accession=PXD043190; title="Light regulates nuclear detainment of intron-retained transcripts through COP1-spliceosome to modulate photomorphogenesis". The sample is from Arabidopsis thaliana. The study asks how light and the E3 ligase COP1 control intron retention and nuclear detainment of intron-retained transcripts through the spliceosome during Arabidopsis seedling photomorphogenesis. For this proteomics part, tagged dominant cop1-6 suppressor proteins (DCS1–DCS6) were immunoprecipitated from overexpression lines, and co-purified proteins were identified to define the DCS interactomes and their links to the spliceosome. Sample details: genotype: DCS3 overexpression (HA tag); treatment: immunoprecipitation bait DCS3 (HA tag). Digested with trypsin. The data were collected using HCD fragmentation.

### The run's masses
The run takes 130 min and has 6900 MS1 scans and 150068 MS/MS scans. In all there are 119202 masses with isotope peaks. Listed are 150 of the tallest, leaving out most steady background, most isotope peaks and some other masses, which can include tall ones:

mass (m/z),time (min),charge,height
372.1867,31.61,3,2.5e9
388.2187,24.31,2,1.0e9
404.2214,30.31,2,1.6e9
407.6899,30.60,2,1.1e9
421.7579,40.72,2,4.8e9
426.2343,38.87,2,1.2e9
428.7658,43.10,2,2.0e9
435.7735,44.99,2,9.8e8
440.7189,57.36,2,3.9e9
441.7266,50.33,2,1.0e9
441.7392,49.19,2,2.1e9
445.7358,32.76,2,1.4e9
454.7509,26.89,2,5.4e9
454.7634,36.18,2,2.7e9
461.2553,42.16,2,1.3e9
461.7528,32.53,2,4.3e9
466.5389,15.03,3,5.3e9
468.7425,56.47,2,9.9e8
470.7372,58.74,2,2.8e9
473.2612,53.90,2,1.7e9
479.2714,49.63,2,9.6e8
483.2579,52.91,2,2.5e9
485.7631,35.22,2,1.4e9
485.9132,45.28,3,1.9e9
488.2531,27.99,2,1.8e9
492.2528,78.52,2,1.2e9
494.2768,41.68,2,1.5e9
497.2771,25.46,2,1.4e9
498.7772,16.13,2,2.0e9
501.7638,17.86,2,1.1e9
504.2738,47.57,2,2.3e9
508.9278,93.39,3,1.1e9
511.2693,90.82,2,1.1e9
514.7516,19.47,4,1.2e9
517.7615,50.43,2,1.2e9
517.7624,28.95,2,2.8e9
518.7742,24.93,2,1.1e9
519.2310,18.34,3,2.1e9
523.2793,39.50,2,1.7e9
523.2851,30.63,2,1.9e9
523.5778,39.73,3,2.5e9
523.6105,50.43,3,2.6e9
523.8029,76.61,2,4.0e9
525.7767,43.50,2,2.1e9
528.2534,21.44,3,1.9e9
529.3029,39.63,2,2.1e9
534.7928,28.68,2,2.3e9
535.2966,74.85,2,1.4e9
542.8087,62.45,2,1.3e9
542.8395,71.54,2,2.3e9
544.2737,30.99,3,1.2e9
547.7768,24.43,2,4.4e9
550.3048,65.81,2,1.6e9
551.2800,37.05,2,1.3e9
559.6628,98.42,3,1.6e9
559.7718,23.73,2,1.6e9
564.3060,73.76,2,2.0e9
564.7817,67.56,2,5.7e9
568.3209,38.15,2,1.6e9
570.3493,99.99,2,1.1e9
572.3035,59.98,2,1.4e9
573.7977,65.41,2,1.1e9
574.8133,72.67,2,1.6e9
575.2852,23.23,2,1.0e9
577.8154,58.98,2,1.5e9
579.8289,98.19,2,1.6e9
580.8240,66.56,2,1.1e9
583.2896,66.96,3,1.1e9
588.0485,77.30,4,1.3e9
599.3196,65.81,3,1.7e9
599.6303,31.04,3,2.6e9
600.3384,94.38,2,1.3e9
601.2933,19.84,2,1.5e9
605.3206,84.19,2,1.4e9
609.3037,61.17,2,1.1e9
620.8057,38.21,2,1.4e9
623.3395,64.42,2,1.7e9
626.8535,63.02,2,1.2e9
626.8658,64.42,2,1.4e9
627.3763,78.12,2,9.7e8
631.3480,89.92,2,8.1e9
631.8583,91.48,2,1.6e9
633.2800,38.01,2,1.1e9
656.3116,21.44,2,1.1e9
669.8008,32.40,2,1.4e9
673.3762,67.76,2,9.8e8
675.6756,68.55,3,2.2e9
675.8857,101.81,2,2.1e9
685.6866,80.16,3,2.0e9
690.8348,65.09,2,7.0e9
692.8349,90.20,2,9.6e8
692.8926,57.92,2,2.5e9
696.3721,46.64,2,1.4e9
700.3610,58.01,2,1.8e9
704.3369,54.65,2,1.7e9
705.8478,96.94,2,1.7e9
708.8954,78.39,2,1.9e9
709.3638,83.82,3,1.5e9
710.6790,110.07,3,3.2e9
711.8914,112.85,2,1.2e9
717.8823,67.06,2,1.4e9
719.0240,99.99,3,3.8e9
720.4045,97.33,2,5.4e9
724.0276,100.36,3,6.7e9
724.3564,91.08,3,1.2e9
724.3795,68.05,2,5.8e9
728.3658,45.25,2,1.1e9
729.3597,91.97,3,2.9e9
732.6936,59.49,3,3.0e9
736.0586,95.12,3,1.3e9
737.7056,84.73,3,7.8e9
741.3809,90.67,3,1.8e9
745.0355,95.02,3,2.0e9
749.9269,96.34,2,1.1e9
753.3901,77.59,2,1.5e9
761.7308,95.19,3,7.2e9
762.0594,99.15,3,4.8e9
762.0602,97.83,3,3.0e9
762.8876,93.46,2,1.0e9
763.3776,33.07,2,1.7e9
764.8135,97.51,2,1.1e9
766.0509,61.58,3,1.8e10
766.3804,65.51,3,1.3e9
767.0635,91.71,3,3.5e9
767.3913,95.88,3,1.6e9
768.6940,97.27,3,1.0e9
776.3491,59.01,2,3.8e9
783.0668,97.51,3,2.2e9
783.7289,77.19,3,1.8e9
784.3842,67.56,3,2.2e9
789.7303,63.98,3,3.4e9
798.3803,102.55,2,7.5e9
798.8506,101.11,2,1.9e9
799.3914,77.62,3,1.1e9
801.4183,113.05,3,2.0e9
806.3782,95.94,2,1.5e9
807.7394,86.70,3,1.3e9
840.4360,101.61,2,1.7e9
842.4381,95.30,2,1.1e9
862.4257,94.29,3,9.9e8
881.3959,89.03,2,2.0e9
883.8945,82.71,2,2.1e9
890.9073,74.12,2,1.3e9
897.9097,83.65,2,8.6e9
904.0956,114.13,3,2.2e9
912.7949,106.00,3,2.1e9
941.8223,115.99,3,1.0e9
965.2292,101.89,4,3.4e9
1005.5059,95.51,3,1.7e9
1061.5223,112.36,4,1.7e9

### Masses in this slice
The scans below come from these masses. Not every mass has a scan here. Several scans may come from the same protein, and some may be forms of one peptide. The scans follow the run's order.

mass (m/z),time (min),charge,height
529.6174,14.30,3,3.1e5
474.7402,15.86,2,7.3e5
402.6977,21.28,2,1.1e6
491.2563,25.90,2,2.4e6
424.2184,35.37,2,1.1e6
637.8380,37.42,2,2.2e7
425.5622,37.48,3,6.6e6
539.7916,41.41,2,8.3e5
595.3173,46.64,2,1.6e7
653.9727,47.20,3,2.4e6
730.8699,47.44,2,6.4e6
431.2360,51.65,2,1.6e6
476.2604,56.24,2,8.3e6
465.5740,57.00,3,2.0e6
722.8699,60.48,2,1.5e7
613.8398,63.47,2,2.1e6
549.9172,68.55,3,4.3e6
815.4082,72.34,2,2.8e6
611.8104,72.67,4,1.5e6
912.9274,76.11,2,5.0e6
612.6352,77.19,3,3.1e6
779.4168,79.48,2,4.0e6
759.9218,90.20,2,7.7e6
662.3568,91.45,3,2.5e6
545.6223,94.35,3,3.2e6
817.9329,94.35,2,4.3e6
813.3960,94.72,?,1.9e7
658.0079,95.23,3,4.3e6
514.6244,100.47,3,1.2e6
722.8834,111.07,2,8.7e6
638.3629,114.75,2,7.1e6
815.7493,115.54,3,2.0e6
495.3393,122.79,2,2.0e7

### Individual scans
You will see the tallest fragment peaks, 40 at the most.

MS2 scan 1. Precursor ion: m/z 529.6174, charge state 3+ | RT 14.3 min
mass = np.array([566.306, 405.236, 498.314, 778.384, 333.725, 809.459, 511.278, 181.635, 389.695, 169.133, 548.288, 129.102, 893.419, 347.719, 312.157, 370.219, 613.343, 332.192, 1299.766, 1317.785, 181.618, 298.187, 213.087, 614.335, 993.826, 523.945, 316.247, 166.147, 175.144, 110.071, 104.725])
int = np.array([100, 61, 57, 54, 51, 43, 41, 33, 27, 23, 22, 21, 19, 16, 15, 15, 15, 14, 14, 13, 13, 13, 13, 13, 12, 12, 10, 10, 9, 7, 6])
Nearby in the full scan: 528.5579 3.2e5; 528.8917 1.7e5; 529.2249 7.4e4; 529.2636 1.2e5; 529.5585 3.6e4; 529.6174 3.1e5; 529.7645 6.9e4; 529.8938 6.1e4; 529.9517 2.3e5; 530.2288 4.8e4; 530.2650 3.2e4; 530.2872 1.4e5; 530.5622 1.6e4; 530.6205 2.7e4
Sequence: RNVKPVDPDPHGQK 99%
Source protein: N-terminal acetyltransferase A complex auxiliary subunit NAA15 (NAA15, Q8VZM1)
Marked peaks: H immonium (110.071), y1-H2O (129.102), int(DP) (213.087), b5(2+) (298.187), int(PVD) (312.157), y3 (332.192), b6(2+) (347.719), b3 (370.219), y7(2+) (389.695), b7(2+) (405.236), b4 (498.314), b9(2+) (511.278), parent-NH3(3+) (523.945), y5 (566.306), y7 (778.384), b7 (809.459), y8 (893.419)

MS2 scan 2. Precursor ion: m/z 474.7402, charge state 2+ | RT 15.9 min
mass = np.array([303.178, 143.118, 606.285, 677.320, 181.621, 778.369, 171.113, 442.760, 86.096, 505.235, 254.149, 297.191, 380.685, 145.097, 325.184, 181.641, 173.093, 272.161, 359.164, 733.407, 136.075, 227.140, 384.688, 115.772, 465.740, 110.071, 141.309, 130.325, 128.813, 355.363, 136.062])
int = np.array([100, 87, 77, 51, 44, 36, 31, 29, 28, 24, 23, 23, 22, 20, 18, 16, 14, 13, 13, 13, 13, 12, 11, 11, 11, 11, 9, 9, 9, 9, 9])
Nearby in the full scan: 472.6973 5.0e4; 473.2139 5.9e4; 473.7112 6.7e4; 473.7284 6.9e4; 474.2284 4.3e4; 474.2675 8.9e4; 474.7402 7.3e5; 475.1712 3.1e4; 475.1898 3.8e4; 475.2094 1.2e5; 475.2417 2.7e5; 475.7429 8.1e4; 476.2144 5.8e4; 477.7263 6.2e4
Sequence: GLTATSDQR 99%
Source protein: Probable plastid-lipid-associated protein 10, chloroplastic (PAP10, Q8W4F1)
Marked peaks: L/I immonium (86.096), a2 (143.118), int(TA-CO) (145.097), b2 (171.113), int(TA) (173.093), b3-H2O (254.149), b3 (272.161), y2 (303.178), b4-H2O (325.184), y7-H2O(2+) (380.685), parent-H2O(2+) (465.740), y4 (505.235), y5 (606.285), y6 (677.320), y7 (778.369)

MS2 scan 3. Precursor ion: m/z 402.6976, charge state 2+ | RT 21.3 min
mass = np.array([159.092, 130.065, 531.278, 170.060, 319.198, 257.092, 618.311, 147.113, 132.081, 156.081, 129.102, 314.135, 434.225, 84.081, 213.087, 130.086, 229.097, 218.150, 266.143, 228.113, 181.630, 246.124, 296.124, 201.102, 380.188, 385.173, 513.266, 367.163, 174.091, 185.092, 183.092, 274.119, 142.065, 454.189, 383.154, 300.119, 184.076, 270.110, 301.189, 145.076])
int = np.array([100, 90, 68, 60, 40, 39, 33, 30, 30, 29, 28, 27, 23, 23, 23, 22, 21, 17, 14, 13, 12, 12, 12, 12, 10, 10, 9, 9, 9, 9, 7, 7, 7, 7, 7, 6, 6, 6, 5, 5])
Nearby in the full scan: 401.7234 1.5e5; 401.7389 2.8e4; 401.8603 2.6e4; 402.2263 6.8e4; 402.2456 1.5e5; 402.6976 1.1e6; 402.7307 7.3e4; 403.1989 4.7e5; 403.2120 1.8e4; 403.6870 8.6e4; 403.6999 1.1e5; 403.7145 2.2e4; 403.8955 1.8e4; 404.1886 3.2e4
Sequence: WSPDTAK 99%
Source protein: Actin-depolymerizing factor 2 (ADF2, Q39251)
Marked peaks: K-NH3 immonium (84.081), y1-H2O (129.102), y1-NH3 (130.086), y1 (147.113), W immonium (159.092), int(SP) (185.092), int(PD) (213.087), y2 (218.150), a2 (246.124), y5(2+) (266.143), b2 (274.119), int(PDT-H2O) (296.124), int(SPD) (300.119), y3-H2O (301.189), int(PDT) (314.135), y3 (319.198), int(PDTA) (385.173), y4 (434.225), y5-H2O (513.266), y5 (531.278), y6 (618.311)

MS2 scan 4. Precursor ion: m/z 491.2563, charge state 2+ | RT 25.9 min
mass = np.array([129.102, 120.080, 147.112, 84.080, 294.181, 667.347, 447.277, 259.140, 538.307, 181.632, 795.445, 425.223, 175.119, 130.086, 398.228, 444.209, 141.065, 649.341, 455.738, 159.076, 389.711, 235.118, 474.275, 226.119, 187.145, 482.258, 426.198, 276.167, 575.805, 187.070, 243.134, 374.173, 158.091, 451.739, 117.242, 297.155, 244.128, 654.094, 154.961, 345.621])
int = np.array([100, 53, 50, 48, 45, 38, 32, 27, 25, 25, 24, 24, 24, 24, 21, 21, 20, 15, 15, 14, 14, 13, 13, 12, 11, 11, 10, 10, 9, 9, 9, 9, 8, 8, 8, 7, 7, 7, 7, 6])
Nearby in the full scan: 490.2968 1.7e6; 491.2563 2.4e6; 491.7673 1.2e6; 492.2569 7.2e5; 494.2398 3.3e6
Sequence: ADKEIMFK 99%
Source protein: At2g36290 (At2g36290, Q84VY8)
Marked peaks: K-NH3 immonium (84.080), F immonium (120.080), y1-H2O (129.102), y1-NH3 (130.086), y1 (147.112), a2 (159.076), b2 (187.070), int(EI) (243.134), int(DK) (244.128), y2 (294.181), b3-H2O (297.155), int(EIM) (374.173), y6-NH3(2+) (389.711), y6(2+) (398.228), y3 (425.223), b4-H2O (426.198), b4 (444.209), y7(2+) (455.738), y4 (538.307), y5-H2O (649.341), y5 (667.347), y6 (795.445)

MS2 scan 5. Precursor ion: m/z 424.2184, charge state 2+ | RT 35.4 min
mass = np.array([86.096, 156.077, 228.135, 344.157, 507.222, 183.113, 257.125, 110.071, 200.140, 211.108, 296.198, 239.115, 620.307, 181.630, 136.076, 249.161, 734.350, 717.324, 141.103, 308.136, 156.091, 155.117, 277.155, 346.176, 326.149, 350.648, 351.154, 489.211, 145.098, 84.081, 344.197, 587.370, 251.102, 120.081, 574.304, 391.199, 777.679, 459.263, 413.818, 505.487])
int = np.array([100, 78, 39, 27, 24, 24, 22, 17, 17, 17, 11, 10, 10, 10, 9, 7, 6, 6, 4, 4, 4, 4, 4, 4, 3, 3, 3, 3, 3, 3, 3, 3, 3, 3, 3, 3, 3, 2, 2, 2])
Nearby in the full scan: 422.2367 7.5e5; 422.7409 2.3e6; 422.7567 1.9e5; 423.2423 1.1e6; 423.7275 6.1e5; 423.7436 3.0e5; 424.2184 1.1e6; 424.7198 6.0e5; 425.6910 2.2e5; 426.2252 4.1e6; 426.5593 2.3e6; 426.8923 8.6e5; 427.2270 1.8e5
Sequence: LNYSLTH 90%; LNYLSTH 5%
Source protein: Phytyl ester synthase 1, chloroplastic (PES1, Q9ZVN2)
Marked peaks under the best match: L/I immonium (86.096), H immonium (110.071), Y immonium (136.076), y1 (156.077), a2 (200.140), b2-NH3 (211.108), b2 (228.135), y2-H2O (239.115), int(YS) (251.102), y2 (257.125), b3 (391.199), y5 (620.307), y6-NH3 (717.324), y6 (734.350)

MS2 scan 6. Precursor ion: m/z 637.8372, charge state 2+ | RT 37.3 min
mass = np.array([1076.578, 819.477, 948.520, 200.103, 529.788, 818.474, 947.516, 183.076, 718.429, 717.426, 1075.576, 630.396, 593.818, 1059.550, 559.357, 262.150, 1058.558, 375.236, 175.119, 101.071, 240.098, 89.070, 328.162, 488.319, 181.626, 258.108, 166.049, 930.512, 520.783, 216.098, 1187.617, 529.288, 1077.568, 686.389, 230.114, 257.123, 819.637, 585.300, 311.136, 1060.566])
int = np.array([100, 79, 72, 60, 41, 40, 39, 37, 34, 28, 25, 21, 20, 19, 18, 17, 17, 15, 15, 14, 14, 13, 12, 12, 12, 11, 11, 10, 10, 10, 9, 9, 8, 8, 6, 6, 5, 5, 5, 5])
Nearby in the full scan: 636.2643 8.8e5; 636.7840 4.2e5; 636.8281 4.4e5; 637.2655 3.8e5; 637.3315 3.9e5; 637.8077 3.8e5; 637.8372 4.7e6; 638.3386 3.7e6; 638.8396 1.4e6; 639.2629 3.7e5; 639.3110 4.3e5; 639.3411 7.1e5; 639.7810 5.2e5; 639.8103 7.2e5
Sequence: AQQETSAALLSR 99%
Source protein: AT3G11930 protein (At3g11930, B9DG73)
Marked peaks: Q immonium (101.071), y1 (175.119), b2-NH3 (183.076), b2 (200.103), int(SAA) (230.114), int(QE-H2O) (240.098), int(QQ) (257.123), int(QE) (258.108), y2 (262.150), b3-NH3 (311.136), b3 (328.162), y3 (375.236), y4 (488.319), y10-H2O(2+) (529.288), y5 (559.357), y6 (630.396), y7 (717.426), y8 (818.474), y9 (947.516), y10-NH3 (1058.558), y10 (1075.576)

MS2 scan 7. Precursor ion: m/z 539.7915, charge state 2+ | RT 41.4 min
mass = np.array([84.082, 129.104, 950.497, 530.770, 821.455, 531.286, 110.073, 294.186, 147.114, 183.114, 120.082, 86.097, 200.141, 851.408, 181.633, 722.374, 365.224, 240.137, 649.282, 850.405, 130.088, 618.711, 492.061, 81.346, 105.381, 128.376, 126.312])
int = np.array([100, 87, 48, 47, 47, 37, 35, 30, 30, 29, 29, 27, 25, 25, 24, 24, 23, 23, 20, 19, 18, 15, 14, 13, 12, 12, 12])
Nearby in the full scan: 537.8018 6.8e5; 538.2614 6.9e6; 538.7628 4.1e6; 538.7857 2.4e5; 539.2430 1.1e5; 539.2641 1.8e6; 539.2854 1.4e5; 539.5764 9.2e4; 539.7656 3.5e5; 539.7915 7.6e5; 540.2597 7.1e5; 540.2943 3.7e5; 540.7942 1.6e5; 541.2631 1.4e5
Sequence: KEVDIEAFK 99%
Source protein: External alternative NAD(P)H-ubiquinone oxidoreductase B1, mitochondrial (NDB1, Q1JPL4)
Marked peaks: K-NH3 immonium (84.082), L/I immonium (86.097), F immonium (120.082), y1-H2O (129.104), y1-NH3 (130.088), y1 (147.114), b2-H2O (240.137), y2 (294.186), y3 (365.224), parent-NH3(2+) (531.286), y6 (722.374), y7 (821.455), y8 (950.497)

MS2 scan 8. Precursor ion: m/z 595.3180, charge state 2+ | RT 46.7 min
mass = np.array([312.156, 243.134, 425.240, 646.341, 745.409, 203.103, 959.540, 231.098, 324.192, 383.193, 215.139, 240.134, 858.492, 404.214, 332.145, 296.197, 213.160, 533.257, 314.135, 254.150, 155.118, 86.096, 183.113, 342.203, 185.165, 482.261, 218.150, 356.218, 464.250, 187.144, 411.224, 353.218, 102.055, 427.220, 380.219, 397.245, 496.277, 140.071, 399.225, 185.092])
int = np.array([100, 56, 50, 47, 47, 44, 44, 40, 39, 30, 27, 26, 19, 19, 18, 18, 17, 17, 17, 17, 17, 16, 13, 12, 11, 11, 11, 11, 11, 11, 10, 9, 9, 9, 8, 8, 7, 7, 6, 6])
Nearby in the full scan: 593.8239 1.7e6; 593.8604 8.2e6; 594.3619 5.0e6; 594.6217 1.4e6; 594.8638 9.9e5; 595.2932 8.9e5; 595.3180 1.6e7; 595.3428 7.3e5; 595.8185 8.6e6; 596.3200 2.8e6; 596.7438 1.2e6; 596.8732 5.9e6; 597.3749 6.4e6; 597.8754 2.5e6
Sequence: TETLVLEGEAK 99%
Source protein: AT3G11930 protein (At3g11930, B9DG73)
Marked peaks: L/I immonium (86.096), E immonium (102.055), a2 (203.103), y2 (218.150), b2 (231.098), b3-H2O (314.135), int(VLE-H2O) (324.192), b3 (332.145), int(VLE) (342.203), int(VLEG) (399.225), y4 (404.214), b4-H2O (427.220), y5 (533.257), y6 (646.341), y7 (745.409), y8 (858.492), y9 (959.540)

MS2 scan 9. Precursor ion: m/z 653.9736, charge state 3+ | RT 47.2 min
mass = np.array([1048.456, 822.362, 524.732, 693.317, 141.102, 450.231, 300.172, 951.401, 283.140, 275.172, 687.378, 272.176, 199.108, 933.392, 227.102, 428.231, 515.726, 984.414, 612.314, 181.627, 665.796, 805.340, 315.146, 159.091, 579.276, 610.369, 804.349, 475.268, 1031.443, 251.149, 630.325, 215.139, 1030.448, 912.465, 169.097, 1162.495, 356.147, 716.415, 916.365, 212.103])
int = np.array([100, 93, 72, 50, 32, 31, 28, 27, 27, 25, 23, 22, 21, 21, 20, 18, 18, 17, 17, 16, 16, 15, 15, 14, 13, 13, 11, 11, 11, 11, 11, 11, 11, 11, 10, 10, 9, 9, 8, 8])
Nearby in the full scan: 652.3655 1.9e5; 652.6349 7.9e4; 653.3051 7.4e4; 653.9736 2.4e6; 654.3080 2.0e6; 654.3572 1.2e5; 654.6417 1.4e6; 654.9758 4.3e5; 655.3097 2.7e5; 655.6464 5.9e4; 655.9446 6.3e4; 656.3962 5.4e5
Sequence: IWQTTPANPEENETSSR 99%
Source protein: Serine-threonine kinase receptor-associated protein (At1g52730, Q9SSS7)
Marked peaks: int(PA-CO) (141.102), W immonium (159.091), int(PA) (169.097), int(TP) (199.108), int(NP) (212.103), int(PE) (227.102), a2 (272.176), int(PAN) (283.140), b2 (300.172), int(WQ) (315.146), int(PEE) (356.147), b3 (428.231), y4 (450.231), y9-H2O(2+) (515.726), y9(2+) (524.732), y5 (579.276), b5-H2O (612.314), b5 (630.325), y12(2+) (665.796), y6 (693.317), y7-H2O (804.349), y7-NH3 (805.340), y7 (822.362), b8 (912.465), y8-H2O (933.392), y8 (951.401), y9-H2O (1030.448), y9-H2O iso1 (1031.443), y9 (1048.456), y10 (1162.495)

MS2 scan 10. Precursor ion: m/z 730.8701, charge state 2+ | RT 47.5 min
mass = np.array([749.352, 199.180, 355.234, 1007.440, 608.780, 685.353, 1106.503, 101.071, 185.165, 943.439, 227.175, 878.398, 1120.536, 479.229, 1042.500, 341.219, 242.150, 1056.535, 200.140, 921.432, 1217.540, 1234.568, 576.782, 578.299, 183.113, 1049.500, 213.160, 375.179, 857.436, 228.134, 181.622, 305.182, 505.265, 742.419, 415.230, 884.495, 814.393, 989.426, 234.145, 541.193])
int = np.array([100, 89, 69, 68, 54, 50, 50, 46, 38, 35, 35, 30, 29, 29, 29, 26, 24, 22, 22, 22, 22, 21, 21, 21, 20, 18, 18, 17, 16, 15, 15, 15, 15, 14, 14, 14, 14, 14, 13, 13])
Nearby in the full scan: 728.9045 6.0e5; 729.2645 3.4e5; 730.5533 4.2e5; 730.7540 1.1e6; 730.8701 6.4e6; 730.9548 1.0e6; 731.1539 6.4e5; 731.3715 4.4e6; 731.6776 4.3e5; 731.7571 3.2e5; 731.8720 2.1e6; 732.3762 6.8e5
Sequence: LIQVEEPM(+15.99)AEASK 75%
Source protein: N-terminal acetyltransferase A complex auxiliary subunit NAA15 (NAA15, Q8VZM1), if the peptide is right
Marked peaks: Q immonium (101.071), a2 (199.180), int(QV-CO) (200.140), b2 (227.175), int(QV) (228.134), y2 (234.145), int(IQ) (242.150), y3 (305.182), int(IQV) (341.219), b3 (355.234), y7(2+) (375.179), y5 (505.265), y11-H2O(2+) (608.780), y7-CH4SO (685.353), y7 (749.352), y8-CH4SO (814.393), y8 (878.398), y9-CH4SO (943.439), y9-H2O (989.426), y9 (1007.440), y10-CH4SO (1042.500), y10 (1106.503), y11-NH3 (1217.540), y11 (1234.568)

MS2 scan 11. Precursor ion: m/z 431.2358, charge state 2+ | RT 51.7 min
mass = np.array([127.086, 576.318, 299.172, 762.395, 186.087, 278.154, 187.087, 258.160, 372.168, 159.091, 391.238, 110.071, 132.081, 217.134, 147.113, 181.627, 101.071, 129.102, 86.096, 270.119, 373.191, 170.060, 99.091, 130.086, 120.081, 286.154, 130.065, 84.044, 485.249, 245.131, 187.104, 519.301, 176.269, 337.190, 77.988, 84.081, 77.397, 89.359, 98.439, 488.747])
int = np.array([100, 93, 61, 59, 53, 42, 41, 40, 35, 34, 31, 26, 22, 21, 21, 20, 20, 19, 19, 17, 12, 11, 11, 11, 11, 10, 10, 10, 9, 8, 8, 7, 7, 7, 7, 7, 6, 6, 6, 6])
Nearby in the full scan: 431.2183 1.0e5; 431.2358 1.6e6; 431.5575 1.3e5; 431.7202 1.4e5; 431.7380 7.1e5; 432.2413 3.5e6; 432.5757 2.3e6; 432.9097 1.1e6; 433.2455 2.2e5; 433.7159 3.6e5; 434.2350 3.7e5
Sequence: VWGQLMK 99%
Source protein: Cytosolic IMP-GMP specific 5-nucleotidase, putative (At1g75210, Q8RWN4)
Marked peaks: Q-NH3 immonium (84.044), K-NH3 immonium (84.081), L/I immonium (86.096), Q immonium (101.071), y1-H2O (129.102), y1-NH3 (130.086), y1 (147.113), W immonium (159.091), int(GQ) (186.087), int(LM) (245.131), a2 (258.160), y2 (278.154), b2 (286.154), int(GQL) (299.172), int(WGQ) (372.168), y6-NH3(2+) (373.191), y3 (391.238), int(WGQL) (485.249), y4 (519.301), y5 (576.318), y6 (762.395)

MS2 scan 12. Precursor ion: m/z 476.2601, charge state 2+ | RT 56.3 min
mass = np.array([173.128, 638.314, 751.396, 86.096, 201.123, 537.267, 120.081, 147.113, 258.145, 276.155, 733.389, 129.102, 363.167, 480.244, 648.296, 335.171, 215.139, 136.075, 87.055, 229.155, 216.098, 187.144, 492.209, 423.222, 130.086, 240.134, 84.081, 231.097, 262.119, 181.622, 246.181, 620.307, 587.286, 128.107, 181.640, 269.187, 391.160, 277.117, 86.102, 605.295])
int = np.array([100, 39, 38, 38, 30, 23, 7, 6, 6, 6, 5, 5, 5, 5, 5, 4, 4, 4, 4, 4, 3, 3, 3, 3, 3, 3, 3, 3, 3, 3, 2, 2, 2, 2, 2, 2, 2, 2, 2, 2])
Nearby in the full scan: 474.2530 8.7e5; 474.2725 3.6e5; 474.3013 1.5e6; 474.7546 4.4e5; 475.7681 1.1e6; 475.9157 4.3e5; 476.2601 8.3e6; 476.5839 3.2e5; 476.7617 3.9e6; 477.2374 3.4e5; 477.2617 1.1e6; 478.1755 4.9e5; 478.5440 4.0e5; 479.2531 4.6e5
Sequence: SLLTGGFEK 99%
Source protein: Serine-threonine kinase receptor-associated protein (At1g52730, Q9SSS7)
Marked peaks: K-NH3 immonium (84.081), L/I immonium (86.096), F immonium (120.081), y1-H2O (129.102), y1-NH3 (130.086), y1 (147.113), a2 (173.128), int(LT-CO) (187.144), b2 (201.123), int(LT) (215.139), int(TGG) (216.098), y2-H2O (258.145), int(GGF) (262.119), y2 (276.155), int(FE) (277.117), int(TGGF) (363.167), int(GGFE) (391.160), y3 (423.222), y4 (480.244), y5 (537.267), y6-H2O (620.307), y6 (638.314), y7-H2O (733.389), y7 (751.396)

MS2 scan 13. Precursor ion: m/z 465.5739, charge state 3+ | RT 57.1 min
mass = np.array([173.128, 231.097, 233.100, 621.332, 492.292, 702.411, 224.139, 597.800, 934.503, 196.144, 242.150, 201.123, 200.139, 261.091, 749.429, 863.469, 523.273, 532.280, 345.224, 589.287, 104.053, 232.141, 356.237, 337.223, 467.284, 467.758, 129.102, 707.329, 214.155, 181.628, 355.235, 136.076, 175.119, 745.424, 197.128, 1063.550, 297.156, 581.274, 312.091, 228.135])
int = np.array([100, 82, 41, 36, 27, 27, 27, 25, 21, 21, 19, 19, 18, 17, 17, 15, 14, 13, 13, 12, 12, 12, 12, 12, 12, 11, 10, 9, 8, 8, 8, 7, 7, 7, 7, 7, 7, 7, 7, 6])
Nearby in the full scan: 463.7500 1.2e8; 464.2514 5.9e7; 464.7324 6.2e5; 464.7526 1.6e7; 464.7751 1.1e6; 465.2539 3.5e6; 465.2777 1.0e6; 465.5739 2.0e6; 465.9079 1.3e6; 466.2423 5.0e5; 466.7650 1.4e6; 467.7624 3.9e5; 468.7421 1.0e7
Sequence: SLMEANKEFLGR 99%
Source protein: N-terminal acetyltransferase A complex auxiliary subunit NAA15 (NAA15, Q8VZM1)
Marked peaks: M immonium (104.053), a2 (173.128), y1 (175.119), b2 (201.123), y2 (232.141), int(ME) (261.091), y3 (345.224), y8(2+) (467.758), y4 (492.292), y9-H2O(2+) (523.273), y9(2+) (532.280), y10-NH3(2+) (589.287), y10(2+) (597.800), y5 (621.332), y6 (749.429), y7 (863.469), y8 (934.503), y9 (1063.550)

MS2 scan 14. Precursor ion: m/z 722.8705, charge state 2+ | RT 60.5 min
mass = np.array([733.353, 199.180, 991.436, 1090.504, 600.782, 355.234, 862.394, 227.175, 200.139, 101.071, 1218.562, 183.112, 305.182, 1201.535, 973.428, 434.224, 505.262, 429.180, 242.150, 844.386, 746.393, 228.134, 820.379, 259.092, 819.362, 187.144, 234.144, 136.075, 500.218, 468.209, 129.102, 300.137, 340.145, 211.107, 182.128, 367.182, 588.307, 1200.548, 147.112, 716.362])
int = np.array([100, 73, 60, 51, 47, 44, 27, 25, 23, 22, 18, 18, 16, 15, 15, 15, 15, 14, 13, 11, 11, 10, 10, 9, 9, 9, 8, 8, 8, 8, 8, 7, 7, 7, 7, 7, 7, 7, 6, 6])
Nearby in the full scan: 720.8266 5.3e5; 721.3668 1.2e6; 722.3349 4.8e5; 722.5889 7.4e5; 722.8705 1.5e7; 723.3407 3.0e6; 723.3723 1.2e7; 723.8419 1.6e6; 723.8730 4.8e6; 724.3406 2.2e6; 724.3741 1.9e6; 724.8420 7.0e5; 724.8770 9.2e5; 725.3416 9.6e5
Sequence: LIQVEEPMAEASK 99%
Source protein: N-terminal acetyltransferase A complex auxiliary subunit NAA15 (NAA15, Q8VZM1)
Marked peaks: Q immonium (101.071), y1-H2O (129.102), y1 (147.112), a2 (199.180), int(QV-CO) (200.139), b2 (227.175), int(QV) (228.134), y2 (234.144), int(IQ) (242.150), int(EE) (259.092), int(PMA) (300.137), y3 (305.182), b3 (355.234), y7(2+) (367.182), int(EPMA) (429.180), y4 (434.224), int(PMAEA) (500.218), y5 (505.262), y11-H2O(2+) (600.782), y7 (733.353), y8-H2O (844.386), y8 (862.394), y9-H2O (973.428), y9 (991.436), y10 (1090.504), y11-H2O (1200.548), y11-NH3 (1201.535), y11 (1218.562)

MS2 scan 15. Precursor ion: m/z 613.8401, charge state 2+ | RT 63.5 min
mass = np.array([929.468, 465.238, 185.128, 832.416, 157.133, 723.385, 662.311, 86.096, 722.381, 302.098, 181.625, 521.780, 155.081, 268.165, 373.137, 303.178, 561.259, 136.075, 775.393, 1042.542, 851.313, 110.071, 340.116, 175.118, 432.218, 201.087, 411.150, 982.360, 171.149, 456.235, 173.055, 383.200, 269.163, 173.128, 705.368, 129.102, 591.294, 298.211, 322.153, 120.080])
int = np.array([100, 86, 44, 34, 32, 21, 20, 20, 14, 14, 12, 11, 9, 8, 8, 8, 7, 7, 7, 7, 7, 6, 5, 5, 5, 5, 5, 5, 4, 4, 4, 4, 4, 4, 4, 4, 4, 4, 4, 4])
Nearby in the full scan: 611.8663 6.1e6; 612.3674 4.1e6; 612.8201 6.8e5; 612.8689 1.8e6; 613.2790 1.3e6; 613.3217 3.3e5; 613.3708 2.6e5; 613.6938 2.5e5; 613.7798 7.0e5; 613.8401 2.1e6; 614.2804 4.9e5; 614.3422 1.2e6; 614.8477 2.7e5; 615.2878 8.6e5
Sequence: AILPGLTEEQR 99%
Source protein: External alternative NAD(P)H-ubiquinone oxidoreductase B1, mitochondrial (NDB1, Q1JPL4)
Marked peaks: L/I immonium (86.096), int(PG) (155.081), a2 (157.133), y1 (175.118), b2 (185.128), int(LPG) (268.165), b3 (298.211), y2 (303.178), y3 (432.218), y8-H2O(2+) (456.235), y8(2+) (465.238), y9(2+) (521.780), y4 (561.259), y5 (662.311), y6 (775.393), y7 (832.416), y8 (929.468), y9 (1042.542)

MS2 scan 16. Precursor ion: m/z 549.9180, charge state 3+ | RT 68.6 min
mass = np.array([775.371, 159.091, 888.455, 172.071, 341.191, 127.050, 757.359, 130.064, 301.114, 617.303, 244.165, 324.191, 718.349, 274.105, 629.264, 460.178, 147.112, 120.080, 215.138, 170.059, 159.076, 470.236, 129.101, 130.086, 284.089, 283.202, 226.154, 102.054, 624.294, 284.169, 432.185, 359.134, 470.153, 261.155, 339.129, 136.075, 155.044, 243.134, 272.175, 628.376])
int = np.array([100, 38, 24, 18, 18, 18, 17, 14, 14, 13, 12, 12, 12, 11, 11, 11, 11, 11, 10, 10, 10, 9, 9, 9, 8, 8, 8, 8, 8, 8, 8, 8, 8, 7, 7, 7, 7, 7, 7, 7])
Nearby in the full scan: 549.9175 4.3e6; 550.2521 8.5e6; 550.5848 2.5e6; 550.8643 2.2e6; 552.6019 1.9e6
Sequence: NGETGDWIGTFEGHK 99%
Source protein: Serine-threonine kinase receptor-associated protein (At1g52730, Q9SSS7)
Marked peaks: E immonium (102.054), F immonium (120.080), y1-H2O (129.101), y1-NH3 (130.086), y1 (147.112), b2-NH3 (155.044), int(TG) (159.076), W immonium (159.091), b2 (172.071), int(TGD) (274.105), b3-NH3 (284.089), y2 (284.169), b3 (301.114), y3 (341.191), int(GDW) (359.134), int(TGDW) (460.178), y4 (470.236), y5 (617.303), y6 (718.349), y7-H2O (757.359), y7 (775.371), y8 (888.455)

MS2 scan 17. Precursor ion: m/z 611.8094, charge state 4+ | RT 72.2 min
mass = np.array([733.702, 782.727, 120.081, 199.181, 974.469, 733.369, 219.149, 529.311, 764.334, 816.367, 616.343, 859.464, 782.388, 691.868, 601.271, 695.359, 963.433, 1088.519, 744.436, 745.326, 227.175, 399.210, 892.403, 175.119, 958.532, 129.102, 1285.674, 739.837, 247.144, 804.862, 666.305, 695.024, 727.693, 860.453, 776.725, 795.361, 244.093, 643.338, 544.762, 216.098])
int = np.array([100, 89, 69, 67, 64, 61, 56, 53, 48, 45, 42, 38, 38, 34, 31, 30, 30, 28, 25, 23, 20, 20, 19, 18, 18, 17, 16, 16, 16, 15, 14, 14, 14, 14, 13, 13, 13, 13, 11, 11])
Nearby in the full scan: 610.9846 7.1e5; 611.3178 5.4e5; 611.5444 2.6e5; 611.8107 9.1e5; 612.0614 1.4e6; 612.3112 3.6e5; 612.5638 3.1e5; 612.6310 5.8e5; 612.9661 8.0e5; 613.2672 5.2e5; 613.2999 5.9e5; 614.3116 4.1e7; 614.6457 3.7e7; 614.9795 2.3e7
Sequence: VFDMNRLDAPPTEVDKSPGSIR 99%
Source protein: Serine-threonine kinase receptor-associated protein (At1g52730, Q9SSS7)
Marked peaks: F immonium (120.081), y1 (175.119), a2 (219.149), b2 (247.144), y5 (529.311), y6 (616.343), y12(2+) (643.338), y13(2+) (691.868), y19(3+) (695.024), y19(3+) iso1 (695.359), y20(3+) (733.369), y20(3+) iso1 (733.702), y7 (744.436), y21(3+) (782.388), y21(3+) iso1 (782.727), y8 (859.464), y9 (958.532), y12 (1285.674)

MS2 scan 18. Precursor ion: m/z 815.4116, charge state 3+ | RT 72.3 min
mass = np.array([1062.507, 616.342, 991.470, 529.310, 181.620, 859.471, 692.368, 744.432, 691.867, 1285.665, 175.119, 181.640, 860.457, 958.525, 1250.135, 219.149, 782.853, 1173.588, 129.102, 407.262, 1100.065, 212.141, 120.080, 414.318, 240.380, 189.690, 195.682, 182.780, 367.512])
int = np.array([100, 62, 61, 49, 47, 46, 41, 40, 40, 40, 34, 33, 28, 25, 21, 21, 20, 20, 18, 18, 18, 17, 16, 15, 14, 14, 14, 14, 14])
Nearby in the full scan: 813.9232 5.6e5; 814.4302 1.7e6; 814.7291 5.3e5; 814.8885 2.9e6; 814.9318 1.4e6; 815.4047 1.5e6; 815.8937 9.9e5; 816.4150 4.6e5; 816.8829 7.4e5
Same neutral mass as scan 17, at another charge and at about the same time. Recurring here: scan 17's y1, y5, y6, y7, y8, y9, y12 and y13(2+).
Sequence: VFDMNRLDAPPTEVDKSPGSIR 90%
Source protein: Serine-threonine kinase receptor-associated protein (At1g52730, Q9SSS7)
Marked peaks: F immonium (120.080), y1 (175.119), a2 (219.149), y5 (529.310), y6 (616.342), y13(2+) (691.867), y13(2+) iso1 (692.368), y7 (744.432), y8 (859.471), y9 (958.525), b8 (991.470), b9 (1062.507), y12 (1285.665)

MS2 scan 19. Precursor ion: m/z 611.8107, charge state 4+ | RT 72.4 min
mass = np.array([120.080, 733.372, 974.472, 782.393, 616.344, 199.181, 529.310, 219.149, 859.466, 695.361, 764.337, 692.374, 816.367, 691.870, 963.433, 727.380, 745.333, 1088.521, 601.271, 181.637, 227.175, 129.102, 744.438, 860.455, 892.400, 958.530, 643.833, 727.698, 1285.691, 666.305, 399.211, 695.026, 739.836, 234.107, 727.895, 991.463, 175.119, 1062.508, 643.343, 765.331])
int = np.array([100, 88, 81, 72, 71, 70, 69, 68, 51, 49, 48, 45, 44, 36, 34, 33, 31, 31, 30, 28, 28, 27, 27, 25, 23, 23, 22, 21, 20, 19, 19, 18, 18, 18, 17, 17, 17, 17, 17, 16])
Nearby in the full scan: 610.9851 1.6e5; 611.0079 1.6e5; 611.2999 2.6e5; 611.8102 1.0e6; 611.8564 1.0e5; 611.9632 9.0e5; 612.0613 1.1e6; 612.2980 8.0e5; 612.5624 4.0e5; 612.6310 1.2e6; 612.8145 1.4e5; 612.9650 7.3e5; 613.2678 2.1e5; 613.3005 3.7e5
Same neutral mass as scan 18, at another charge and at about the same time. The peaks in common include scan 18's b9, y1, y5, y6, y7, y8, y9 and y13(2+).
Sequence: VFDMNRLDAPPTEVDKSPGSIR 99%
Source protein: Serine-threonine kinase receptor-associated protein (At1g52730, Q9SSS7)
Marked peaks: F immonium (120.080), y1 (175.119), a2 (219.149), y5 (529.310), y6 (616.344), y12(2+) (643.343), y13(2+) (691.870), y13(2+) iso1 (692.374), y19(3+) (695.026), y20(3+) (733.372), y7 (744.438), y21(3+) (782.393), y8 (859.466), y9 (958.530), b8 (991.463), b9 (1062.508)

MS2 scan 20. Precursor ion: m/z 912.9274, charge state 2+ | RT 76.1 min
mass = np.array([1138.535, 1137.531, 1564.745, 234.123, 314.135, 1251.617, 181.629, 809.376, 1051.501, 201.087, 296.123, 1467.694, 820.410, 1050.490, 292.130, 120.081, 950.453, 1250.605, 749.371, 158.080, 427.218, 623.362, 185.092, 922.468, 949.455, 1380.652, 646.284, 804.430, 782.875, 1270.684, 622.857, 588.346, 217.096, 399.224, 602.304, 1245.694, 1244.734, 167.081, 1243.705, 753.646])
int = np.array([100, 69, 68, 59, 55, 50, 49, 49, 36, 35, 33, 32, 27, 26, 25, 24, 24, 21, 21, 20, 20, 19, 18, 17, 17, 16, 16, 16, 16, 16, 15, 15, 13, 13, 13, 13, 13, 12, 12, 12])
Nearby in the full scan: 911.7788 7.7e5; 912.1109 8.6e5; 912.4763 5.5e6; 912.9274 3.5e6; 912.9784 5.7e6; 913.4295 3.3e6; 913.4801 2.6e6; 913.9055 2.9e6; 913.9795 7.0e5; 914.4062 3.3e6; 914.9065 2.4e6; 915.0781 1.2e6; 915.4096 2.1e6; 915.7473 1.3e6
Sequence: NFPSEISTEAFNQQGR 90%
Source protein: At2g36290 (At2g36290, Q84VY8)
Marked peaks: F immonium (120.081), a2 (234.123), int(PSE-H2O) (296.123), int(PSE) (314.135), int(PSEI) (427.218), y5 (602.304), y6 (749.371), y7 (820.410), y8 (949.455), y9 (1050.490), y10 (1137.531), y11 (1250.605)

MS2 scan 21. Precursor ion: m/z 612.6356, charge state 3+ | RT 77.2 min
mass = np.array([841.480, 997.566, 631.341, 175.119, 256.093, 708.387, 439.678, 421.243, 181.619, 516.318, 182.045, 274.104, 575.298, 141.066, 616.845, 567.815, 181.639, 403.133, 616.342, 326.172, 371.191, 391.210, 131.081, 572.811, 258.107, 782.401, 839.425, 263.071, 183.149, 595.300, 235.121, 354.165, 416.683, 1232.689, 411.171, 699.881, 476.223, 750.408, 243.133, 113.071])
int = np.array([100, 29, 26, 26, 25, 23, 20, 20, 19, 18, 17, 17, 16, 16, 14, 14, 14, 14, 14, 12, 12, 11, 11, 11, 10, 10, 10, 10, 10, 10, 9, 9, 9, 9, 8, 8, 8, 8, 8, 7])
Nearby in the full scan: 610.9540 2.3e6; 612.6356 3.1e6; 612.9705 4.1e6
Sequence: GTDM(+15.99)PSPHGVPIDLLDR 99%
Source protein: RuvB-like protein 1 (RIN1, Q9FMR9)
Marked peaks: a2 (131.081), b2-H2O (141.066), y1 (175.119), int(PH) (235.121), b3-H2O (256.093), int(DM(+15.99)) (263.071), b3 (274.104), int(PID) (326.172), int(PHGV) (391.210), b4-H2O (403.133), b8-H2O(2+) (411.171), y7(2+) (421.243), b9-H2O(2+) (439.678), int(PSPHG) (476.223), y4 (516.318), y10(2+) (567.815), int(PSPHGV) (575.298), y11(2+) (616.342), y11(2+) iso1 (616.845), y5 (631.341), y13-NH3(2+) (699.881), y13(2+) (708.387), y15(2+) (839.425), y7 (841.480), y9 (997.566)

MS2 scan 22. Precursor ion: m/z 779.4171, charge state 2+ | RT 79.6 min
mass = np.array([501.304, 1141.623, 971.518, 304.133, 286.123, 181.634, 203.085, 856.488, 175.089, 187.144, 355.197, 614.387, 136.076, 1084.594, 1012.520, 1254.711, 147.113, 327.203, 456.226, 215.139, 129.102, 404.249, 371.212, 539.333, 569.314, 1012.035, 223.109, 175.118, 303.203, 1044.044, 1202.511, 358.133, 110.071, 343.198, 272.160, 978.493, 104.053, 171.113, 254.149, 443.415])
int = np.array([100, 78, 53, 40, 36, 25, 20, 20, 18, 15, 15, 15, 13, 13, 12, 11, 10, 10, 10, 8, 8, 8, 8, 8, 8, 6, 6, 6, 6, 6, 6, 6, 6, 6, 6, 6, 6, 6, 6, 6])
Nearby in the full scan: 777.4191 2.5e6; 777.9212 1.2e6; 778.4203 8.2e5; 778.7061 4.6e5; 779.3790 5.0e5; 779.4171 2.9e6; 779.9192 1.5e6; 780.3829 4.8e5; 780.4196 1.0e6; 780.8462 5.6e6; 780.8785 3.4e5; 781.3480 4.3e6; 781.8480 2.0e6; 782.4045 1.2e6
Sequence: MATLGIDNQLPTGVK 99%
Source protein: Phytyl ester synthase 1, chloroplastic (PES1, Q9ZVN2)
Marked peaks: M immonium (104.053), y1-H2O (129.102), y1 (147.113), int(LG) (171.113), a2 (175.089), int(TL-CO) (187.144), b2 (203.085), int(TL) (215.139), int(TLG-H2O) (254.149), int(TLG) (272.160), b3-H2O (286.123), y3 (303.203), b3 (304.133), int(ATLG) (343.198), int(PTGV) (355.197), y4 (404.249), b5-H2O (456.226), y5 (501.304), b6-H2O (569.314), y6 (614.387), y8 (856.488), y9 (971.518), y10 (1084.594), y11 (1141.623), y12 (1254.711)

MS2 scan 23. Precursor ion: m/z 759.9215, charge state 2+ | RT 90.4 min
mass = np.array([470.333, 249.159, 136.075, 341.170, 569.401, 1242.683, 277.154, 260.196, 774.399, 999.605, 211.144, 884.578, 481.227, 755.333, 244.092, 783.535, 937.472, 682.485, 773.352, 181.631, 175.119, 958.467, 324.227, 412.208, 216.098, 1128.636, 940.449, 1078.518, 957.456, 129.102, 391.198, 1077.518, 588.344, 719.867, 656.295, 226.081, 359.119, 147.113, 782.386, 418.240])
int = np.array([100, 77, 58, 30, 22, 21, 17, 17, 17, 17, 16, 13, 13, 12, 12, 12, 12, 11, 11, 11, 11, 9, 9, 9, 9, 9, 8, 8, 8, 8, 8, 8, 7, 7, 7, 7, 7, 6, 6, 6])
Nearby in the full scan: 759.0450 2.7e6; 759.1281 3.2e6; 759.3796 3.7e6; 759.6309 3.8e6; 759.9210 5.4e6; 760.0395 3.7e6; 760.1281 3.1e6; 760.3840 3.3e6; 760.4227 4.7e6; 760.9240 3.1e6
Sequence: YINEDTTIVPLIK 99%
Source protein: Cytosolic IMP-GMP specific 5-nucleotidase, putative (At1g75210, Q8RWN4)
Marked peaks: y1-H2O (129.102), Y immonium (136.075), y1 (147.113), int(PL) (211.144), int(NE-CO) (216.098), int(NE-H2O) (226.081), int(NE) (244.092), a2 (249.159), y2 (260.196), b2 (277.154), int(PLI) (324.227), int(NED) (359.119), b3 (391.198), y4 (470.333), y5 (569.401), y6 (682.485), y7 (783.535), y8 (884.578), y9 (999.605), y11 (1242.683)

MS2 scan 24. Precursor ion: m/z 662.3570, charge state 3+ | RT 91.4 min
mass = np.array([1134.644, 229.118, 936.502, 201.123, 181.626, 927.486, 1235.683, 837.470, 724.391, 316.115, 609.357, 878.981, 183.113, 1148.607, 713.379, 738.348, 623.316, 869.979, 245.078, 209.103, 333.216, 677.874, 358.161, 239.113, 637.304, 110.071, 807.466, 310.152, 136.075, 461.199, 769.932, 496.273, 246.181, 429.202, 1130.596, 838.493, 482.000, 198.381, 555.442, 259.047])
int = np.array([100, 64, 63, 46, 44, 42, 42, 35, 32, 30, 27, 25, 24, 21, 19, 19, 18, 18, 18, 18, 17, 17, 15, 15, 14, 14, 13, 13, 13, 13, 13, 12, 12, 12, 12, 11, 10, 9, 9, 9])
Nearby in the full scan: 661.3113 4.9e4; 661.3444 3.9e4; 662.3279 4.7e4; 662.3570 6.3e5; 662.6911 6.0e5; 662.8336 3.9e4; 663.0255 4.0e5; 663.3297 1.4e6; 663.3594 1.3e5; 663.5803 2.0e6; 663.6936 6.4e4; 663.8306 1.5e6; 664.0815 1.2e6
Sequence: IDEAIAHTPTVIDLYSVK 99%
Source protein: N-terminal acetyltransferase A complex auxiliary subunit NAA15 (NAA15, Q8VZM1)
Marked peaks: H immonium (110.071), Y immonium (136.075), a2 (201.123), int(AH) (209.103), b2 (229.118), int(HT) (239.113), int(DE) (245.078), y2 (246.181), int(AHT) (310.152), int(DEA) (316.115), y3 (333.216), b3 (358.161), b4 (429.202), y4 (496.273), y5 (609.357), y12-H2O(2+) (677.874), y13-H2O(2+) (713.379), y6 (724.391), y14-H2O(2+) (769.932), y7 (837.470), y16-H2O(2+) (869.979), y16(2+) (878.981), y17-H2O(2+) (927.486), y17(2+) (936.502), b11-H2O (1130.596), y10 (1134.644), b11 (1148.607), y11 (1235.683)

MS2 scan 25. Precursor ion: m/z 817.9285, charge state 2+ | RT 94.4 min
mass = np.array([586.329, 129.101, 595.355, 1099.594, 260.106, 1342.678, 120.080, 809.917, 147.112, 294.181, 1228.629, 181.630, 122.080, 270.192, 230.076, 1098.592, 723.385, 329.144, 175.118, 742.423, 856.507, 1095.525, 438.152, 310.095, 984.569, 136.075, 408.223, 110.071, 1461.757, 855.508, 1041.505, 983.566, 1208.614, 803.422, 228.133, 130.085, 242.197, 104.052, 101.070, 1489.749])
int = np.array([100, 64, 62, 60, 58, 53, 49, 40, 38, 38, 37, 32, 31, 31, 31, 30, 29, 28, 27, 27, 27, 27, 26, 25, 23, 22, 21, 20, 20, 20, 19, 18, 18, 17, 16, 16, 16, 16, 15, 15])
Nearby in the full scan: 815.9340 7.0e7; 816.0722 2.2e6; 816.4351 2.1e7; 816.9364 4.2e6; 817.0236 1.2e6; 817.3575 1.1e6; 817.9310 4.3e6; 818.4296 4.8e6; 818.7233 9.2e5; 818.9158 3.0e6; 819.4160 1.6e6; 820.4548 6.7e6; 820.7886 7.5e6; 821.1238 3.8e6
Sequence: RIPLDFLQDENFK 99%
Source protein: N-terminal acetyltransferase A complex auxiliary subunit NAA15 (NAA15, Q8VZM1)
Marked peaks: Q immonium (101.070), F immonium (120.080), y1-H2O (129.101), y1-NH3 (130.085), y1 (147.112), a2 (242.197), b2 (270.192), y2 (294.181), y3 (408.223), b5 (595.355), b6 (742.423), b7 (855.508), b8 (983.566), b9 (1098.592)

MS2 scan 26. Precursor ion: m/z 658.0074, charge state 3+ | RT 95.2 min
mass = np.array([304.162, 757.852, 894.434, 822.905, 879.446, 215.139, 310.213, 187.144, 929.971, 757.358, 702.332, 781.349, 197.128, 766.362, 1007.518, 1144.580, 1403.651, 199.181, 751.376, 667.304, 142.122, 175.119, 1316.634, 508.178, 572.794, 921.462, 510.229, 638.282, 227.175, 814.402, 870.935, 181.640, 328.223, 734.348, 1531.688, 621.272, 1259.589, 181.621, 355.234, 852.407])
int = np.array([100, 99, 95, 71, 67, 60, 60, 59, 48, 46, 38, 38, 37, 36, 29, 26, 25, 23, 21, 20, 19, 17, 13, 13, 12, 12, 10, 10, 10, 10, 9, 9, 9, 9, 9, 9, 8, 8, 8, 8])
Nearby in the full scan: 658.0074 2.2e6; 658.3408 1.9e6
Sequence: ITLIQSGDHILNTFDER 99%
Source protein: External alternative NAD(P)H-ubiquinone oxidoreductase B1, mitochondrial (NDB1, Q1JPL4)
Marked peaks: y1 (175.119), a2 (187.144), b2-H2O (197.128), int(LI-CO) (199.181), b2 (215.139), int(LI) (227.175), y2 (304.162), b3-H2O (310.213), b3 (328.223), int(LIQ) (355.234), y9(2+) (572.794), y5 (667.304), y12(2+) (702.332), y13-H2O(2+) (757.358), y13-NH3(2+) (757.852), y13(2+) (766.362), y6 (781.349), y14(2+) (822.905), y15-NH3(2+) (870.935), y15(2+) (879.446), y7 (894.434), y16-NH3(2+) (921.462), y16(2+) (929.971), y8 (1007.518), y9 (1144.580), y11 (1316.634), y12 (1403.651)

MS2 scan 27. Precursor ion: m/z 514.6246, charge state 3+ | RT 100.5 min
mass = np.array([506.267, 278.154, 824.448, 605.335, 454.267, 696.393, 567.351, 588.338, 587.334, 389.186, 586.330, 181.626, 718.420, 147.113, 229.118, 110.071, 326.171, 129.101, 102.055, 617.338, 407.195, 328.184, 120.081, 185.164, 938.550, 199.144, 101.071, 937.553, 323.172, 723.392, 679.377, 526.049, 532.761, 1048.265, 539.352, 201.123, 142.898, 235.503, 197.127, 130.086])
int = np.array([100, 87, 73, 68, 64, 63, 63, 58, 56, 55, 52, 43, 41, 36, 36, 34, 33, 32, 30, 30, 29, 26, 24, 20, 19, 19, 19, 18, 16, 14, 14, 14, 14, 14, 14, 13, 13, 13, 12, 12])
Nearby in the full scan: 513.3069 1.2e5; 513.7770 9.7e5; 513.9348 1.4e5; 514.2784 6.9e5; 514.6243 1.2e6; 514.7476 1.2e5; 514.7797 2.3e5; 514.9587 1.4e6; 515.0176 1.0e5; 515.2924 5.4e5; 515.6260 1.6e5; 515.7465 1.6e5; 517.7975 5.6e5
Sequence: KPDILEQLVVEMK 99%
Source protein: N-terminal acetyltransferase A complex auxiliary subunit NAA15 (NAA15, Q8VZM1)
Marked peaks: Q immonium (101.071), E immonium (102.055), y1-H2O (129.101), y1-NH3 (130.086), y1 (147.113), int(VV) (199.144), int(DI-CO) (201.123), int(DI) (229.118), y2 (278.154), b3-H2O (323.172), int(PDI) (326.171), int(VVE) (328.184), y3-H2O (389.186), y3 (407.195), b4 (454.267), y4 (506.267), a5 (539.352), b5 (567.351), y5-H2O (587.334), y5 (605.335), b6-NH3 (679.377), b6 (696.393), y6 (718.420), b7 (824.448), b8 (937.553), b8 iso1 (938.550)

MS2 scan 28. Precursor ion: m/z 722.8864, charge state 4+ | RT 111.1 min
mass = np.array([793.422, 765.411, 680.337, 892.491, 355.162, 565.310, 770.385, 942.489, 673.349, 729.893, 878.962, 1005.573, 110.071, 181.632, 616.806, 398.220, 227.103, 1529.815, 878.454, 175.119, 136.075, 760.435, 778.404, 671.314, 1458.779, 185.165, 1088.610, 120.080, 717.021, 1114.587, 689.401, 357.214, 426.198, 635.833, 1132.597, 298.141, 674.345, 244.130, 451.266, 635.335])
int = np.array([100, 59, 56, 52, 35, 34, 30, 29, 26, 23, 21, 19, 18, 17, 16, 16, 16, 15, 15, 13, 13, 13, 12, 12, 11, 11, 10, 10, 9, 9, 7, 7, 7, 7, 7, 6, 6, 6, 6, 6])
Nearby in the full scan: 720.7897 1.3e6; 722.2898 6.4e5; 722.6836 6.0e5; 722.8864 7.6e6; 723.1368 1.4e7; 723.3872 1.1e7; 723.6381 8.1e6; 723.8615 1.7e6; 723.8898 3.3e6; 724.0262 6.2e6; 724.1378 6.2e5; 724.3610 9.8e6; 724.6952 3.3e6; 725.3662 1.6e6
Sequence: unknown

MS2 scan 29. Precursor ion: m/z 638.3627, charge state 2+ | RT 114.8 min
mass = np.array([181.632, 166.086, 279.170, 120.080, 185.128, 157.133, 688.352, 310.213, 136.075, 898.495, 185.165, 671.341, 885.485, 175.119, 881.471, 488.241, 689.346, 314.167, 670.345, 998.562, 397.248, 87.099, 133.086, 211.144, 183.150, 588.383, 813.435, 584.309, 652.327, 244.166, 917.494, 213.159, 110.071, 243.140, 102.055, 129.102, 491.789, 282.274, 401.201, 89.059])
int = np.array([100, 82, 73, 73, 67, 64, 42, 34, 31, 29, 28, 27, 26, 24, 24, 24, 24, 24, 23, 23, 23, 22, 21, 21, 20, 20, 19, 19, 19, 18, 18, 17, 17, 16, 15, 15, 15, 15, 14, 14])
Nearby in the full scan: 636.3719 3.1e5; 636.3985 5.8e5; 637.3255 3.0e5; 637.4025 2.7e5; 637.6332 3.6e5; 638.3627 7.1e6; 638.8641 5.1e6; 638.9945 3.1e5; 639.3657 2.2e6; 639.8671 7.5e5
Sequence: ALESSLSPIVIF 99%
Source protein: RuvB-like protein 1 (RIN1, Q9FMR9)
Marked peaks: E immonium (102.055), F immonium (120.080), a2 (157.133), y1 (166.086), int(PI-CO) (183.150), b2 (185.128), int(IV-CO) (185.165), int(PI) (211.144), int(IV) (213.159), y2 (279.170), int(PIV) (310.213), b3 (314.167), b4 (401.201), b5 (488.241), y5 (588.383), b7-H2O (670.345), b7 (688.352), b9 (898.495)

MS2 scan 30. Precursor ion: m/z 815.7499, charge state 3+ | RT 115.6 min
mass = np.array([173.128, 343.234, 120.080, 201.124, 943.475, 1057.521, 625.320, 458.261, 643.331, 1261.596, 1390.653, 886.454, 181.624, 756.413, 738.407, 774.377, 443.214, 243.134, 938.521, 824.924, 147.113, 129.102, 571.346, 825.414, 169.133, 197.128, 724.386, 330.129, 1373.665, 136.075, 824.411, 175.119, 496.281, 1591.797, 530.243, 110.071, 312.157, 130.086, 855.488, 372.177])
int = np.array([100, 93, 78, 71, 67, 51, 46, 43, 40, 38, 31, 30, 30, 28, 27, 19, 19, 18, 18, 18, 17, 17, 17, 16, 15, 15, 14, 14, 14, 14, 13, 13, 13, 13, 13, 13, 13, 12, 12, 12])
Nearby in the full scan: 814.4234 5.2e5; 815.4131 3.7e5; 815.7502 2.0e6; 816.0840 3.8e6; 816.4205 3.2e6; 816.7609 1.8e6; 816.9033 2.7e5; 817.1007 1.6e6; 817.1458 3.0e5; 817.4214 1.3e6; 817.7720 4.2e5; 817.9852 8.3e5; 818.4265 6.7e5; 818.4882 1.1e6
Sequence: SIIEEALVTVEGFNGGEEIDPVK 99%
Source protein: Probable plastid-lipid-associated protein 10, chloroplastic (PAP10, Q8W4F1)
Marked peaks: F immonium (120.080), y1-H2O (129.102), y1-NH3 (130.086), y1 (147.113), int(PV-CO) (169.133), a2 (173.128), int(PV) (197.128), b2 (201.124), int(IE) (243.134), int(DPV) (312.157), int(EEA) (330.129), y3 (343.234), int(IEE) (372.177), int(IEEA) (443.214), y4 (458.261), y5 (571.346), b6-H2O (625.320), b6 (643.331), b7-H2O (738.407), b7 (756.413), b8 (855.488), y8 (886.454), b9-H2O (938.521), y9 (943.475), y10 (1057.521), y13 (1390.653)

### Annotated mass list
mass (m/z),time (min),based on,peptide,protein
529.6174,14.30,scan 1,RNVKPVDPDPHGQK,NAA15
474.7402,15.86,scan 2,GLTATSDQR,PAP10
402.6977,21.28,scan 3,WSPDTAK,ADF2
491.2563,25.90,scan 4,ADKEIMFK,At2g36290 (Q84VY8)
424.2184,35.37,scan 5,LNYSLTH,PES1
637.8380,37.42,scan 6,AQQETSAALLSR,AT3G11930 protein (B9DG73)
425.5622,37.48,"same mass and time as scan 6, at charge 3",AQQETSAALLSR,AT3G11930 protein (B9DG73)
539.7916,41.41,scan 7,KEVDIEAFK,NDB1
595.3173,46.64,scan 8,TETLVLEGEAK,AT3G11930 protein (B9DG73)
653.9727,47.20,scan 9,IWQTTPANPEENETSSR,Serine-threonine kinase receptor-associated protein (Q9SSS7)
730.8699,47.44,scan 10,LIQVEEPM(+15.99)AEASK (uncertain),"NAA15, if the peptide is right"
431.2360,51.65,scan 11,VWGQLMK,"Cytosolic IMP-GMP specific 5-nucleotidase, putative (Q8RWN4)"
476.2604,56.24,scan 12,SLLTGGFEK,Serine-threonine kinase receptor-associated protein (Q9SSS7)
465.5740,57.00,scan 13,SLMEANKEFLGR,NAA15
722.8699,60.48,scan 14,LIQVEEPMAEASK,NAA15
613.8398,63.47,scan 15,AILPGLTEEQR,NDB1
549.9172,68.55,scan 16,NGETGDWIGTFEGHK,Serine-threonine kinase receptor-associated protein (Q9SSS7)
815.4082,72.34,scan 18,VFDMNRLDAPPTEVDKSPGSIR,Serine-threonine kinase receptor-associated protein (Q9SSS7)
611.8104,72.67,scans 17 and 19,VFDMNRLDAPPTEVDKSPGSIR,Serine-threonine kinase receptor-associated protein (Q9SSS7)
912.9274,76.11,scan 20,NFPSEISTEAFNQQGR,At2g36290 (Q84VY8)
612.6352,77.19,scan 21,GTDM(+15.99)PSPHGVPIDLLDR,RIN1
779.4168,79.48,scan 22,MATLGIDNQLPTGVK,PES1
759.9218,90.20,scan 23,YINEDTTIVPLIK,"Cytosolic IMP-GMP specific 5-nucleotidase, putative (Q8RWN4)"
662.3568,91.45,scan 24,IDEAIAHTPTVIDLYSVK,NAA15
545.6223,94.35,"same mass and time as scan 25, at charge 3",RIPLDFLQDENFK,NAA15
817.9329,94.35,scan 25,RIPLDFLQDENFK,NAA15
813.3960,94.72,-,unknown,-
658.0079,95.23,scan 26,ITLIQSGDHILNTFDER,NDB1
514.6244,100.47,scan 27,KPDILEQLVVEMK,NAA15
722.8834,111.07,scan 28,unknown,-
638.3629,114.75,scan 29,ALESSLSPIVIF,RIN1
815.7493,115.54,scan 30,SIIEEALVTVEGFNGGEEIDPVK,PAP10
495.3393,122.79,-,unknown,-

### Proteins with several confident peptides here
- Scans 1, 13, 14, 24, 25 and 27: 6 peptides of N-terminal acetyltransferase A complex auxiliary subunit NAA15 (NAA15, Q8VZM1). These scans cover residues 303-315, 346-358, 403-420, 629-655 and 747-758 of its 897 residues. Scan 10 may belong here too.
- Scans 2 and 30: 2 peptides of Probable plastid-lipid-associated protein 10, chloroplastic (PAP10, Q8W4F1). These scans cover residues 77-108 of its 284 residues.
- Scans 4 and 20: 2 peptides of At2g36290 (At2g36290, Q84VY8). These scans cover residues 217-232 and 273-280 of its 390 residues.
- Scans 5 and 22: 2 peptides of Phytyl ester synthase 1, chloroplastic (PES1, Q9ZVN2). These scans cover residues 262-276 and 687-693 of its 704 residues.
- Scans 6 and 8: 2 peptides of AT3G11930 protein (At3g11930, B9DG73). These scans cover residues 111-122 and 134-144 of its 226 residues.
- Scans 7, 15 and 26: 3 peptides of External alternative NAD(P)H-ubiquinone oxidoreductase B1, mitochondrial (NDB1, Q1JPL4). These scans cover residues 201-211, 254-270 and 436-444 of its 571 residues.
- Scans 9, 12, 16, 17, 18 and 19: 4 peptides of Serine-threonine kinase receptor-associated protein (At1g52730, Q9SSS7). These scans cover residues 47-61, 116-124, 128-149 and 296-312 of its 343 residues.
- Scans 11 and 23: 2 peptides of Cytosolic IMP-GMP specific 5-nucleotidase, putative (At1g75210, Q8RWN4). These scans cover residues 332-344 and 585-591 of its 642 residues.
- Scans 21 and 29: 2 peptides of RuvB-like protein 1 (RIN1, Q9FMR9). These scans cover residues 321-332 and 343-359 of its 458 residues.